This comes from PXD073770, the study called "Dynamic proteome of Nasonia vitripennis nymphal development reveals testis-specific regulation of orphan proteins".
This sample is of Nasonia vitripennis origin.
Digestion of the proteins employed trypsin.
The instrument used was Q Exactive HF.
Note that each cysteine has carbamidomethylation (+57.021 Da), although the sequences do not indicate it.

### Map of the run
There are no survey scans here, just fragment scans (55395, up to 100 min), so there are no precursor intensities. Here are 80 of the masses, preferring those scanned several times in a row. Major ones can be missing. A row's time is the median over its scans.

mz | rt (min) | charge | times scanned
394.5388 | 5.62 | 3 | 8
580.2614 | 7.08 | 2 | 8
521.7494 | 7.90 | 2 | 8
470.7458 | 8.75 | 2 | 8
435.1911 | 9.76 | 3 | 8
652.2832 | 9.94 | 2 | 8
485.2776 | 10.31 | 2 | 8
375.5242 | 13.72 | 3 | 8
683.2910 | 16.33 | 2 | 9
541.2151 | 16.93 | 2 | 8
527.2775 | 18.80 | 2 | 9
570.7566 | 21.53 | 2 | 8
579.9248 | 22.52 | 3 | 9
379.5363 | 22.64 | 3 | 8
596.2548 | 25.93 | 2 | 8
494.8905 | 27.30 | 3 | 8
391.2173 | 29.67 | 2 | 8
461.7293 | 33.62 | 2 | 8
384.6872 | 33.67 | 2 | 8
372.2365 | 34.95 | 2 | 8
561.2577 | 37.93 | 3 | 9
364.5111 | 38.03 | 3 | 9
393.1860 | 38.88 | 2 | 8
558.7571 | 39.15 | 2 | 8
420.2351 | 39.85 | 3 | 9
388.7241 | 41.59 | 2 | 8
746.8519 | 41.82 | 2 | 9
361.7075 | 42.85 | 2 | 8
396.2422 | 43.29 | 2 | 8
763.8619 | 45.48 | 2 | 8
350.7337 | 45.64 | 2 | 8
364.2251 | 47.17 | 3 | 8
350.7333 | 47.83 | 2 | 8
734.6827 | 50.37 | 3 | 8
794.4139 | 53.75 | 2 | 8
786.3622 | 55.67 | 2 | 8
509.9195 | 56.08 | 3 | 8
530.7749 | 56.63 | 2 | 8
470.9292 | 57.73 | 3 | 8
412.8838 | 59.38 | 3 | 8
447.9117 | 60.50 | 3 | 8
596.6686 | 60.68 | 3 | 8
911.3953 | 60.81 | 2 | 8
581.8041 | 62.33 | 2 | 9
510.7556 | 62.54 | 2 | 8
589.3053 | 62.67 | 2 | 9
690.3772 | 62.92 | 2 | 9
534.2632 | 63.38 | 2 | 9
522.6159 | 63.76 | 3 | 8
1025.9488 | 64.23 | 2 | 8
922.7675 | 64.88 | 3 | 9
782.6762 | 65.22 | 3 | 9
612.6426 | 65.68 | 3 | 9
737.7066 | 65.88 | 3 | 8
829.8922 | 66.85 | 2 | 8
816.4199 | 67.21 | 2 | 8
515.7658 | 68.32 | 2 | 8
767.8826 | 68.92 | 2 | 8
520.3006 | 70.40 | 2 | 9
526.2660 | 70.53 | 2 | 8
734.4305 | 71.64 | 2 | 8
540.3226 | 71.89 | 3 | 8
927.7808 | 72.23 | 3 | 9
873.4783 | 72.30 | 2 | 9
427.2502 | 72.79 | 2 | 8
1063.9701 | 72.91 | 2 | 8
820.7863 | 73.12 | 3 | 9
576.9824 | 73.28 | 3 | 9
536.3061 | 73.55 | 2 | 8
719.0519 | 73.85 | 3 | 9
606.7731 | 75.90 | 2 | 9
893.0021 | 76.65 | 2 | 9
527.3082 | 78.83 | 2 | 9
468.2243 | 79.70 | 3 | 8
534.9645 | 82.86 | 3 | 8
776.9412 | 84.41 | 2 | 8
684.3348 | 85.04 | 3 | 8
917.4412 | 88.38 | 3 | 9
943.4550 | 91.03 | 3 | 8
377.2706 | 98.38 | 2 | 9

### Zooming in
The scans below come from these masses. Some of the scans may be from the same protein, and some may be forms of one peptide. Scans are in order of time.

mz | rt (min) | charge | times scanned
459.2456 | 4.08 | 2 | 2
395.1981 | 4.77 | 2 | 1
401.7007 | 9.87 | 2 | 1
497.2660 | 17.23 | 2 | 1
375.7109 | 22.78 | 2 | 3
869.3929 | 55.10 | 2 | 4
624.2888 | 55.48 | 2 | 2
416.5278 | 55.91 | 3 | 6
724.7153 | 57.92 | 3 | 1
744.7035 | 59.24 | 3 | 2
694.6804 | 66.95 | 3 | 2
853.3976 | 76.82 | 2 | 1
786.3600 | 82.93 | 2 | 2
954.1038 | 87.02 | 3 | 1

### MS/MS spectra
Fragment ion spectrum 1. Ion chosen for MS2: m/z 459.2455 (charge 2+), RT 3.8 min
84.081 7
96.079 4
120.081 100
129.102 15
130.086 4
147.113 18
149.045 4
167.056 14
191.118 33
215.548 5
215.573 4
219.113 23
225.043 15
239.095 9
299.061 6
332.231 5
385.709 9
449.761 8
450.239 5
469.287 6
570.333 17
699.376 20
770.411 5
Peptide matches:
  FAETHGKK (confidence 99%)
Source protein: Elongation factor 1-gamma (103316711, A0A7M7H607)
Peak identities:
| m/z | ion |
|---|---|
| 120.08 | imm. F |
| 191.12 | a2 |
| 219.11 | b2 |
| 699.38 | y6 |
| 147.11 | y1 |
| 570.33 | y5 |
| 129.10 | y1-H2O |
| 385.71 | y7^2 |
| 84.08 | imm. K-NH3 |
| 469.29 | y4 |
| 332.23 | y3 |
| 770.41 | y7 |
| 450.24 | parent-H2O^2 |
| 130.09 | y1-NH3 |

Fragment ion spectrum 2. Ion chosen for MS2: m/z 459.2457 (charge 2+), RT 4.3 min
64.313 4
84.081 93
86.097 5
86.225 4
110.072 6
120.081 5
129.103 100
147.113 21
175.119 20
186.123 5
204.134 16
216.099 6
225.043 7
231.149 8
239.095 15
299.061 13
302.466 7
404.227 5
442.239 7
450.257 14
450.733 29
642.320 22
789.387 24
Peptide matches:
  KFAETHGK (confidence 99%)
Source protein: Elongation factor 1-gamma (103316711, A0A7M7H607)
Peak identities:
| m/z | ion |
|---|---|
| 129.10 | y1-H2O |
| 84.08 | imm. K-NH3 |
| 450.73 | parent-NH3^2 |
| 789.39 | y7 |
| 642.32 | y6 |
| 147.11 | y1 |
| 204.13 | y2 |
| 442.24 | y4 |
| 110.07 | imm. H |
| 120.08 | imm. F |
| 186.12 | y2-H2O |

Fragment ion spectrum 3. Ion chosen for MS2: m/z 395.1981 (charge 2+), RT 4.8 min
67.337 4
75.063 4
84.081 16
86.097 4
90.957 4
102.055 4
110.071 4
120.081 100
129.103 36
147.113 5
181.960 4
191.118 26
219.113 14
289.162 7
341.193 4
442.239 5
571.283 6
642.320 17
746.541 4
Against scan 1, the neutral mass is about 128.09 Da lighter. The peaks in common include scan 1's b2 and y1. Moved by the same mass: that scan's y4 to 341.19 (y3 here), y5 to 442.24 (y4 here), y6 to 571.28 (y5 here), y7 to 642.32 (y6 here).
Peptide matches:
  FAETHGK (confidence 99%)
Source protein: Elongation factor 1-gamma (103316711, A0A7M7H607)
Peak identities:
| m/z | ion |
|---|---|
| 120.08 | imm. F |
| 129.10 | y1-H2O |
| 191.12 | a2 |
| 642.32 | y6 |
| 84.08 | imm. K-NH3 |
| 219.11 | b2 |
| 571.28 | y5 |
| 442.24 | y4 |
| 147.11 | y1 |
| 110.07 | imm. H |
| 102.06 | imm. E |
| 341.19 | y3 |

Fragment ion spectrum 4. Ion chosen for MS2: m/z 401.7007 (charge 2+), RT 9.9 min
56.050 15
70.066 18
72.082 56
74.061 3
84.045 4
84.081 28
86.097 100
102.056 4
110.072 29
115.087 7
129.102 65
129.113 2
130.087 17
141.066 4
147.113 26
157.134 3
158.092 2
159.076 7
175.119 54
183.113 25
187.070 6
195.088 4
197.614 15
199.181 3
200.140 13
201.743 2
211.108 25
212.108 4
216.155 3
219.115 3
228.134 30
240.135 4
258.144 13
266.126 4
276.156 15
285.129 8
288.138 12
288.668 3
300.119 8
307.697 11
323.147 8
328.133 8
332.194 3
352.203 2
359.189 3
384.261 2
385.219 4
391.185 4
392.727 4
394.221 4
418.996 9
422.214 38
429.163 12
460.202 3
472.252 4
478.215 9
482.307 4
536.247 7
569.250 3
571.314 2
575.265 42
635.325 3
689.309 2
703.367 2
Peptide matches:
  LNPSDEK (confidence 99%)
Source protein: Elongation factor 1-gamma (103316711, A0A7M7H607)
Peak identities:
| m/z | ion |
|---|---|
| 86.10 | imm. L/I |
| 129.10 | y1-H2O |
| 575.27 | y5 |
| 228.13 | b2 |
| 84.08 | imm. K-NH3 |
| 147.11 | y1 |
| 211.11 | b2-NH3 |
| 70.07 | imm. P |
| 130.09 | y1-NH3 |
| 276.16 | y2 |
| 200.14 | a2 |
| 258.14 | y2-H2O |
| 288.14 | y5^2 |
| 429.16 | internal PSDE |
| 478.22 | y4 |
| 300.12 | internal PSD |
| 391.19 | y3 |
| 84.05 | imm. E-H2O |
| 102.06 | imm. E |
| 460.20 | y4-H2O |
| 689.31 | y6 |

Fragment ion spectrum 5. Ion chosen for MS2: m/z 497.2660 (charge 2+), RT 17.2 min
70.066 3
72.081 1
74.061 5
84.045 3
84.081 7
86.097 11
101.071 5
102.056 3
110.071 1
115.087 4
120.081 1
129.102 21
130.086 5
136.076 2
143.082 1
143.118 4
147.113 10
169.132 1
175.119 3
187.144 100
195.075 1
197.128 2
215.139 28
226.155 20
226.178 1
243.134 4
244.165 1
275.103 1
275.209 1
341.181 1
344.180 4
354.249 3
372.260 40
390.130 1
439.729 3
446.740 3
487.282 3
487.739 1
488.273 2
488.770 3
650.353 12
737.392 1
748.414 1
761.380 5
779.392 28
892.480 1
Peptide matches:
  TLEYDPKK (confidence 99%)
Source protein: Elongation factor 1-gamma (103316711, A0A7M7H607)
Peak identities:
| m/z | ion |
|---|---|
| 187.14 | a2 |
| 372.26 | y3 |
| 779.39 | y6 |
| 215.14 | b2 |
| 129.10 | y1-H2O |
| 226.16 | internal PK |
| 650.35 | y5 |
| 86.10 | imm. L/I |
| 147.11 | y1 |
| 84.08 | imm. K-NH3 |
| 74.06 | a1 |
| 130.09 | y1-NH3 |
| 761.38 | y6-H2O |
| 344.18 | b3 |
| 243.13 | internal LE |
| 70.07 | imm. P |
| 487.28 | y4 |
| 102.06 | imm. E |
| 446.74 | y7^2 |
| 354.25 | y3-H2O |
| 84.05 | imm. E-H2O |
| 197.13 | b2-H2O |
| 136.08 | imm. Y |
| 275.21 | y2 |
| 892.48 | y7 |
| 341.18 | internal DPK |

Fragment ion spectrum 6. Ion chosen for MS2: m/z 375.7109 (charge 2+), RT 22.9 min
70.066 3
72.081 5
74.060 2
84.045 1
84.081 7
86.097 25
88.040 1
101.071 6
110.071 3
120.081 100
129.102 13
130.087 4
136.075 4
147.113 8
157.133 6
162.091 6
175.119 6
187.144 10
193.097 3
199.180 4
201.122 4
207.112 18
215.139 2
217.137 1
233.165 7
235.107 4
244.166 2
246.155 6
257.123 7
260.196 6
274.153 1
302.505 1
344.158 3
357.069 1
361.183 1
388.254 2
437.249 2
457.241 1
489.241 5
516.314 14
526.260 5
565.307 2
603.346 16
Peptide matches:
  FSGAQLK (confidence 99%)
Source protein: Elongation factor 1-gamma (103316711, A0A7M7H607)
Peak identities:
| m/z | ion |
|---|---|
| 120.08 | imm. F |
| 86.10 | imm. L/I |
| 207.11 | a2 |
| 603.35 | y6 |
| 516.31 | y5 |
| 129.10 | y1-H2O |
| 147.11 | y1 |
| 84.08 | imm. K-NH3 |
| 257.12 | internal GAQ |
| 260.20 | y2 |
| 101.07 | imm. Q |
| 235.11 | b2 |
| 130.09 | y1-NH3 |
| 344.16 | internal SGAQ |
| 388.25 | y3 |
| 84.05 | imm. Q-NH3 |

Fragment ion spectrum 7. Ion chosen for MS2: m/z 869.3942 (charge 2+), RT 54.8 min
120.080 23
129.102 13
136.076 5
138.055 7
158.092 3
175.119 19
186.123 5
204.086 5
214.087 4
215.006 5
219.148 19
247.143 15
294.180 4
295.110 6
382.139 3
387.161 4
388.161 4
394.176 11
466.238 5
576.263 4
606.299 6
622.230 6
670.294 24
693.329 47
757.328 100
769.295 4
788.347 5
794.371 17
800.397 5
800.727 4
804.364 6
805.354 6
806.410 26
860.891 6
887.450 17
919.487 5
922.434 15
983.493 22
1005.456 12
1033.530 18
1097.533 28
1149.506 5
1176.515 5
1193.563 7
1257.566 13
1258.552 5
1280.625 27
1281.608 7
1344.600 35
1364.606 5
Peptide matches:
  VFM[Oxidation]SCNLISGM[Oxidation]YQR (confidence 99%)
Source protein: Elongation factor 1-gamma (103316711, A0A7M7H607)
Peak identities:
| m/z | ion |
|---|---|
| 757.33 | y6 |
| 693.33 | y6-CH4SO |
| 1344.60 | y11 |
| 1097.53 | y9 |
| 806.41 | y7-CH4SO |
| 670.29 | y5 |
| 120.08 | imm. F |
| 983.49 | y8 |
| 219.15 | a2 |
| 175.12 | y1 |
| 247.14 | b2 |
| 1257.57 | y10 |
| 394.18 | b3 |
| 1193.56 | y10-CH4SO |
| 606.30 | y5-CH4SO |
| 804.36 | b7-CH4SO |
| 295.11 | internal FM[Oxidation] |
| 466.24 | y3 |
| 136.08 | imm. Y |
| 388.16 | internal CNL |
| 158.09 | y1-NH3 |
| 382.14 | internal FM[Oxidation]S |

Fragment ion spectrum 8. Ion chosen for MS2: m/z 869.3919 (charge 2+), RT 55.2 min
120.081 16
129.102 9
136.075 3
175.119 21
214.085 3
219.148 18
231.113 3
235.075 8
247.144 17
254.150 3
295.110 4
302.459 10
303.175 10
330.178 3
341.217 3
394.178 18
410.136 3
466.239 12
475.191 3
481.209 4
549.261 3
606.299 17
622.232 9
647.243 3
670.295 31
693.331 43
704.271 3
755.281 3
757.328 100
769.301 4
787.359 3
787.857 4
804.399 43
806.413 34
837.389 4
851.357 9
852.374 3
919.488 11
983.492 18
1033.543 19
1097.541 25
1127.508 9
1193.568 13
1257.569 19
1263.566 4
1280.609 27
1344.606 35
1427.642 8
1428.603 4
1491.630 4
The same precursor as scan 7 and at about the same time. The peaks in common include scan 7's y1, y3, y5, y6, y8, y9, y10 and y11.
Peptide matches:
  VFM[Oxidation]SCNLISGM[Oxidation]YQR (confidence 99%)
Source protein: Elongation factor 1-gamma (103316711, A0A7M7H607)
Peak identities:
| m/z | ion |
|---|---|
| 757.33 | y6 |
| 693.33 | y6-CH4SO |
| 1344.61 | y11 |
| 806.41 | y7-CH4SO |
| 670.30 | y5 |
| 1097.54 | y9 |
| 175.12 | y1 |
| 1257.57 | y10 |
| 1033.54 | y9-CH4SO |
| 219.15 | a2 |
| 983.49 | y8 |
| 394.18 | b3 |
| 247.14 | b2 |
| 606.30 | y5-CH4SO |
| 120.08 | imm. F |
| 1193.57 | y10-CH4SO |
| 466.24 | y3 |
| 303.18 | y2 |
| 1427.64 | y12-CH4SO |
| 235.08 | internal M[Oxidation]S |
| 481.21 | b4 |
| 295.11 | internal FM[Oxidation] |
| 1491.63 | y12 |
| 837.39 | parent-CH4SO^2 |
| 755.28 | b6 |
| 136.08 | imm. Y |
| 330.18 | b3-CH4SO |
| 341.22 | internal NLI |

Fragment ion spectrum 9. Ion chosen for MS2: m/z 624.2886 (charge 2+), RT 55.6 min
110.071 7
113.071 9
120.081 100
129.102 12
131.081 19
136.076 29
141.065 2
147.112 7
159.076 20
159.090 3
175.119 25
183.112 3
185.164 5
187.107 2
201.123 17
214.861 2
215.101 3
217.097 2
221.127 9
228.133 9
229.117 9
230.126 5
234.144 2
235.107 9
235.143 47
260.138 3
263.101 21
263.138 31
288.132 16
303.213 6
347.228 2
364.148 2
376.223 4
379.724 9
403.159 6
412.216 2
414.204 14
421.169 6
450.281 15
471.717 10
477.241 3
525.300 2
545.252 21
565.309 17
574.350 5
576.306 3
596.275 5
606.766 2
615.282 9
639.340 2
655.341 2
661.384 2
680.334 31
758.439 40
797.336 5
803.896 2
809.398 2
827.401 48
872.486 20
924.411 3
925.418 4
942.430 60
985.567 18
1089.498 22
Peptide matches:
  GTFDFDDFKR (confidence 99%)
Source protein: Elongation factor 1-gamma (103316711, A0A7M7H607)
Peak identities:
| m/z | ion |
|---|---|
| 120.08 | imm. F |
| 942.43 | y7 |
| 827.40 | y6 |
| 680.33 | y5 |
| 175.12 | y1 |
| 1089.50 | y8 |
| 545.25 | y8^2 |
| 263.10 | internal FD |
| 159.08 | b2 |
| 131.08 | a2 |
| 565.31 | y4 |
| 288.13 | b3-H2O |
| 450.28 | y3 |
| 414.20 | y6^2 |
| 471.72 | y7^2 |
| 615.28 | parent-H2O^2 |
| 235.11 | internal FD-CO |
| 421.17 | b4 |
| 403.16 | b4-H2O |
| 303.21 | y2 |
| 924.41 | y7-H2O |
| 141.07 | b2-H2O |
| 364.15 | internal TFD |
| 809.40 | y6-H2O |
Likely also present: YVINPSGGLISK/2 at m/z 624.35, with y1 147.11, y2 234.14, b2 263.14, y3 347.23, b3 376.22, y6 574.35, y7 661.38, y8 758.44, y9 872.49, y10 985.57

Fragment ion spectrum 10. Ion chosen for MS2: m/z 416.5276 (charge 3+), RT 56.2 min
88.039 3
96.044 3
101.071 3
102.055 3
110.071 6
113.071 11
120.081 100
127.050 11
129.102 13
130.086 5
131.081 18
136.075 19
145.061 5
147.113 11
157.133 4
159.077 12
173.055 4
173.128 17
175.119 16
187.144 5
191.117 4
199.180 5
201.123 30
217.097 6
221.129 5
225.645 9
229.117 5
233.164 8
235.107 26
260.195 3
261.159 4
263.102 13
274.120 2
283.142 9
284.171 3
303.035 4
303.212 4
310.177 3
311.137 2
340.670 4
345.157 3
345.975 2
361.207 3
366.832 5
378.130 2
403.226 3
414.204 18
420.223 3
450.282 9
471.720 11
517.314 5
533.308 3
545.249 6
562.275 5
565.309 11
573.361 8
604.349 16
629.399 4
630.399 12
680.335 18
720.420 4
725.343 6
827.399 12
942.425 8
Same neutral mass as scan 9, in a different charge state. Shared peaks include scan 9's y3, y4, y5, y6, y6^2, y7, y7^2 and y8^2.
Peptide matches:
  GTFDFDDFKR (confidence 99%)
Source protein: Elongation factor 1-gamma (103316711, A0A7M7H607)
Peak identities:
| m/z | ion |
|---|---|
| 120.08 | imm. F |
| 235.11 | internal FD-CO |
| 131.08 | a2 |
| 680.34 | y5 |
| 414.20 | y6^2 |
| 175.12 | y1 |
| 263.10 | internal FD |
| 159.08 | b2 |
| 827.40 | y6 |
| 471.72 | y7^2 |
| 565.31 | y4 |
| 450.28 | y3 |
| 225.65 | y3^2 |
| 942.43 | y7 |
| 545.25 | y8^2 |
| 303.21 | y2 |
| 340.67 | y5^2 |
| 88.04 | imm. D |
| 378.13 | internal DFD |

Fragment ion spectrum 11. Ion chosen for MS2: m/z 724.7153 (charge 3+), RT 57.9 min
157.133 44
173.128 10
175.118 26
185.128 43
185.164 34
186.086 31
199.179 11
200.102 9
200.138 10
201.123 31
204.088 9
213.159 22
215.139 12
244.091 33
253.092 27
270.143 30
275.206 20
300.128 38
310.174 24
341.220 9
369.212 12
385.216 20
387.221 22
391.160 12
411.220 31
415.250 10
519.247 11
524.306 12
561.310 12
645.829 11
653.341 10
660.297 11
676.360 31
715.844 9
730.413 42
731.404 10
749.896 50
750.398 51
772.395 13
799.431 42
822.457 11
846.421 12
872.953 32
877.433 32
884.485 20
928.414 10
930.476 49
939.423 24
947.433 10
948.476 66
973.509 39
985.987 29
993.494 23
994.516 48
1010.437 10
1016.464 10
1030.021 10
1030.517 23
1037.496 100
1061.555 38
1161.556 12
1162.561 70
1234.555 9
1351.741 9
Peptide matches:
  LAQDFVFGETNKSEAFLKK (confidence 99%)
Source protein: Elongation factor 1-gamma (103316711, A0A7M7H607)
Peak identities:
| m/z | ion |
|---|---|
| 750.40 | y13^2 iso1 |
| 749.90 | y13^2 |
| 930.48 | y16^2 |
| 994.52 | y17^2 |
| 157.13 | a2 |
| 185.13 | b2 |
| 799.43 | y14^2 |
| 872.95 | y15^2 |
| 676.36 | y12^2 |
| 985.99 | y17-NH3^2 |
| 1030.52 | y18^2 iso1 |
| 275.21 | y2 |
| 391.16 | internal QDF |
| 822.46 | y7 |
| 1030.02 | y18^2 |

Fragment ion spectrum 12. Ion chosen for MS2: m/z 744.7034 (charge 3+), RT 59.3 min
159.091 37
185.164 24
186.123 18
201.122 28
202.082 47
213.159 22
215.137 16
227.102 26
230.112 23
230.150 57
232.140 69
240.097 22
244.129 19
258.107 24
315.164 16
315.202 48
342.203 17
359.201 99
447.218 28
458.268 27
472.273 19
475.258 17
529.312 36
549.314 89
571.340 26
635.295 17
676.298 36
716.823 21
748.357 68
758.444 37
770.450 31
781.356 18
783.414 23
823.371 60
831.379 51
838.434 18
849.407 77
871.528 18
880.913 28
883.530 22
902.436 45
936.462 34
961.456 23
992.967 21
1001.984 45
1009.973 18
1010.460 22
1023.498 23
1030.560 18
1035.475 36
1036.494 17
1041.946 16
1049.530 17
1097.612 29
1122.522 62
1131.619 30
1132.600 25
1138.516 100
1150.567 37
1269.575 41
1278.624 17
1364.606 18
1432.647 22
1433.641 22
Peptide matches:
  TKELVTQYFSWTGTDKDGR (confidence 99%)
Source protein: Elongation factor 1-gamma (103316711, A0A7M7H607)
Peak identities:
| m/z | ion |
|---|---|
| 849.41 | y8 |
| 232.14 | y2 |
| 748.36 | y7 |
| 1122.52 | y10 |
| 230.15 | b2 |
| 831.38 | y14^2 |
| 1001.98 | y17^2 |
| 1269.58 | y11 |
| 159.09 | imm. W |
| 1035.48 | y9 |
| 880.91 | y15^2 |
| 571.34 | b5 |
| 783.41 | b7-NH3 |
| 1433.64 | y12 iso1 |
| 1432.65 | y12 |
| 716.82 | y12^2 |
| 992.97 | y17-H2O^2 |
| 472.27 | b4 |
| 475.26 | y4 |
| 635.30 | y11^2 |
| 342.20 | internal ELV |
Likely also present: EQVTM[Oxidation]LQIAVPSR/2 at m/z 744.40, with b2 258.11, y3 359.20, y4 458.27, y5 529.31, y7 770.45, y8 883.53, y10 1131.62

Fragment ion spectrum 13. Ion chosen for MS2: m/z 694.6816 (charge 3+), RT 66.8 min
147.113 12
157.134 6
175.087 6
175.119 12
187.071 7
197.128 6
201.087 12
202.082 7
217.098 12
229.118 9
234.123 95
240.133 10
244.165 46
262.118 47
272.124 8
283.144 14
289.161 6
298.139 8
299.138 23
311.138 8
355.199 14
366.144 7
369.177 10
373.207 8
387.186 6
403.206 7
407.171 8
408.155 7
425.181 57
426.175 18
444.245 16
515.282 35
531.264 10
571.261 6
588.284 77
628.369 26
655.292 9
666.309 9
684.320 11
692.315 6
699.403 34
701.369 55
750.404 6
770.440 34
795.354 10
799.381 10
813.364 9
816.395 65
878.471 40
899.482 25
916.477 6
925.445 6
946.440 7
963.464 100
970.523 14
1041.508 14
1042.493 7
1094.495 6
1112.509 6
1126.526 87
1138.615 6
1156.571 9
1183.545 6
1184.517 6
Peptide matches:
  EKEPAEELDAAEAALAAEPK (confidence 99%)
Source protein: Elongation factor 1-gamma (103316711, A0A7M7H607)
Peak identities:
| m/z | ion |
|---|---|
| 244.17 | y2 |
| 515.28 | y5 |
| 770.44 | y8 |
| 699.40 | y7 |
| 628.37 | y6 |
| 899.48 | y9 |
| 444.25 | y4 |
| 1041.51 | parent^2 |
| 355.20 | y3-H2O |
| 970.52 | y10 |
| 147.11 | y1 |
| 684.32 | b6 |
| 240.13 | b2-H2O |
| 369.18 | b3-H2O |
| 795.35 | b7-H2O |
| 813.36 | b7 |
| 666.31 | b6-H2O |
| 655.29 | internal PAEELD |
| 298.14 | internal EPA |
| 272.12 | internal AAE |
| 373.21 | y3 |
| 1183.55 | b11 |
| 1094.50 | b10-H2O |
| 1112.51 | b10 |
| 387.19 | b3 |
| 692.32 | b13^2 |

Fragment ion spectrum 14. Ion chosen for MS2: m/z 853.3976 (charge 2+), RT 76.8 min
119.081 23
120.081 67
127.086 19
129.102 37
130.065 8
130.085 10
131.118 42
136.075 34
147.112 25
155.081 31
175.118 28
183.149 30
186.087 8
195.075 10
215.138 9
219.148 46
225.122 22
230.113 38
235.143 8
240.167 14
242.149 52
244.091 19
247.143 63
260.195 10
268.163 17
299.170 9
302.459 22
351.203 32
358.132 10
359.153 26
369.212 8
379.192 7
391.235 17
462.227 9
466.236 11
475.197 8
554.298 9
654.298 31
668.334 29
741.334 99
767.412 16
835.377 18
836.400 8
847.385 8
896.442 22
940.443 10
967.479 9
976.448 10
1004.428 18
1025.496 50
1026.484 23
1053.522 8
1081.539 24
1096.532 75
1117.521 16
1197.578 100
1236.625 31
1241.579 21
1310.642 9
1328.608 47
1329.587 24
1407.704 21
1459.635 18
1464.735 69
Relative to scan 8, the neutral mass is about 31.99 Da lighter. Shared peaks include that scan's b2, y1 and y3. Moved by the same mass: scan 8's y12 to 1459.64.
Peptide matches:
  VFMSCNLISGMYQR (confidence 99%)
Source protein: Elongation factor 1-gamma (103316711, A0A7M7H607)
Peak identities:
| m/z | ion |
|---|---|
| 741.33 | y6 |
| 120.08 | imm. F |
| 247.14 | b2 |
| 1328.61 | y11 |
| 219.15 | a2 |
| 136.08 | imm. Y |
| 654.30 | y5 |
| 175.12 | y1 |
| 1081.54 | y9 |
| 1241.58 | y10 |
| 1459.64 | y12 |
| 466.24 | y3 |
| 475.20 | internal SCNL |
| 836.40 | y7-H2O |
Likely also present: LQGPITAEEVNYMLK/2 at m/z 853.45, with y1 147.11, b2 242.15, y2 260.20, b3 299.17, y3 391.24, y4 554.30, y6 767.41, y8 1025.50, y9 1096.53, y10 1197.58, y12 1407.70, y13 1464.74

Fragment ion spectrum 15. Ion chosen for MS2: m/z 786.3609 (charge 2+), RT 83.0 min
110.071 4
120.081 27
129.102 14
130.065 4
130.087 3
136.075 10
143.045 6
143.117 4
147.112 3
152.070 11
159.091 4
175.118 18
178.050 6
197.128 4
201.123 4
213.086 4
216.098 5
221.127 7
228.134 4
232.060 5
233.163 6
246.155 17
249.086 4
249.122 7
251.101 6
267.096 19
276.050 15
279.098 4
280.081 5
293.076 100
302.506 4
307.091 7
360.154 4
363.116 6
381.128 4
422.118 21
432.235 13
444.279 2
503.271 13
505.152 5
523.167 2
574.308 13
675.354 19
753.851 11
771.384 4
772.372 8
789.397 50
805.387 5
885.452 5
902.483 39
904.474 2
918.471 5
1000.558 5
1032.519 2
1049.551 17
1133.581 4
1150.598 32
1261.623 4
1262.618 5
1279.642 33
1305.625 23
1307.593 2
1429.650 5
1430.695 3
Peptide matches: none found

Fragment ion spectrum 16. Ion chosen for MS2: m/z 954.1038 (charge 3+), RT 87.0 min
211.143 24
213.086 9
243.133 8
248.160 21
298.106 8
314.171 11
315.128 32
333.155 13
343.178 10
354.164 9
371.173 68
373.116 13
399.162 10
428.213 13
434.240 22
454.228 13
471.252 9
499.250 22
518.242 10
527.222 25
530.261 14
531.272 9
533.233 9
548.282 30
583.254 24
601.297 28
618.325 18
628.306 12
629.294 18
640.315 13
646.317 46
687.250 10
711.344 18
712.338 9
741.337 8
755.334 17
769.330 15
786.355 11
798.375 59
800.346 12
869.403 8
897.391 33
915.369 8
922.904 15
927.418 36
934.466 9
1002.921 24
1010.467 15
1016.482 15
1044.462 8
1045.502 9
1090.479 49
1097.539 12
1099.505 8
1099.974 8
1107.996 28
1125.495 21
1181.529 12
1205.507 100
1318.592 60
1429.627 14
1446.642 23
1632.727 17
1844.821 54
Peptide matches:
  GQELAFPLCPDWQIDYESYNWTK (confidence 99%)
Source protein: Elongation factor 1-gamma (103316711, A0A7M7H607)
Peak identities:
| m/z | ion |
|---|---|
| 1205.51 | y9 |
| 371.17 | internal PLC |
| 1318.59 | y10 |
| 798.38 | y6 |
| 1844.82 | y14 |
| 1090.48 | y8 |
| 646.32 | b6 |
| 927.42 | y7 |
| 315.13 | b3 |
| 548.28 | y4 |
| 1108.00 | y17^2 |
| 527.22 | internal PDWQ |
| 583.25 | internal PLCPD |
| 211.14 | internal PL |
| 1002.92 | y15^2 |
| 1446.64 | y11 |
| 434.24 | y3 |
| 499.25 | b5 |
| 248.16 | y2 |
| 629.29 | b6-NH3 |
| 711.34 | y5 |
| 618.33 | a6 |
| 755.33 | internal PDWQID |
| 1632.73 | y12 |
| 922.90 | y14^2 |
| 769.33 | internal PLCPDW |
| 1016.48 | b9 |
| 1429.63 | y11-NH3 |
| 373.12 | internal CPD |
| 428.21 | b4 |
| 628.31 | b6-H2O |
| 1181.53 | y18^2 |
| 314.17 | internal ELA |
| 399.16 | internal PDW |
| 518.24 | internal FPLC |
| 213.09 | internal PD |
| 471.25 | a5 |
| 243.13 | internal EL |
| 298.11 | b3-NH3 |

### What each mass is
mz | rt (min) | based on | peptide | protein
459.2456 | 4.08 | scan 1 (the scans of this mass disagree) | FAETHGKK | Elongation factor 1-gamma (A0A7M7H607)
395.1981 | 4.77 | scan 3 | FAETHGK | Elongation factor 1-gamma (A0A7M7H607)
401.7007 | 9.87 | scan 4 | LNPSDEK | Elongation factor 1-gamma (A0A7M7H607)
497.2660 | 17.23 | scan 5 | TLEYDPKK | Elongation factor 1-gamma (A0A7M7H607)
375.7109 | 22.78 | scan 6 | FSGAQLK | Elongation factor 1-gamma (A0A7M7H607)
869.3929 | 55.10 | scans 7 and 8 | VFM[Oxidation]SCNLISGM[Oxidation]YQR | Elongation factor 1-gamma (A0A7M7H607)
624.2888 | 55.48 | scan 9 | GTFDFDDFKR | Elongation factor 1-gamma (A0A7M7H607)
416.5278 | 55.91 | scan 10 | GTFDFDDFKR | Elongation factor 1-gamma (A0A7M7H607)
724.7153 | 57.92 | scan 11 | LAQDFVFGETNKSEAFLKK | Elongation factor 1-gamma (A0A7M7H607)
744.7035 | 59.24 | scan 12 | TKELVTQYFSWTGTDKDGR | Elongation factor 1-gamma (A0A7M7H607)
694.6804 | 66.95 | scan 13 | EKEPAEELDAAEAALAAEPK | Elongation factor 1-gamma (A0A7M7H607)
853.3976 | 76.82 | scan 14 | VFMSCNLISGMYQR | Elongation factor 1-gamma (A0A7M7H607)
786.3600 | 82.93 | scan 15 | unknown | -
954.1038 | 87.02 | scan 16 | GQELAFPLCPDWQIDYESYNWTK | Elongation factor 1-gamma (A0A7M7H607)

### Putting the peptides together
- Scans 1, 2, 3, 4, 5, 6, 7, 8, 9, 10, 11, 12, 13, 14 and 16: 12 peptides of Elongation factor 1-gamma (103316711, A0A7M7H607). These scans cover residues 24-49, 210-225, 246-265, 276-285, 324-337 and 368-416 of its 425 residues.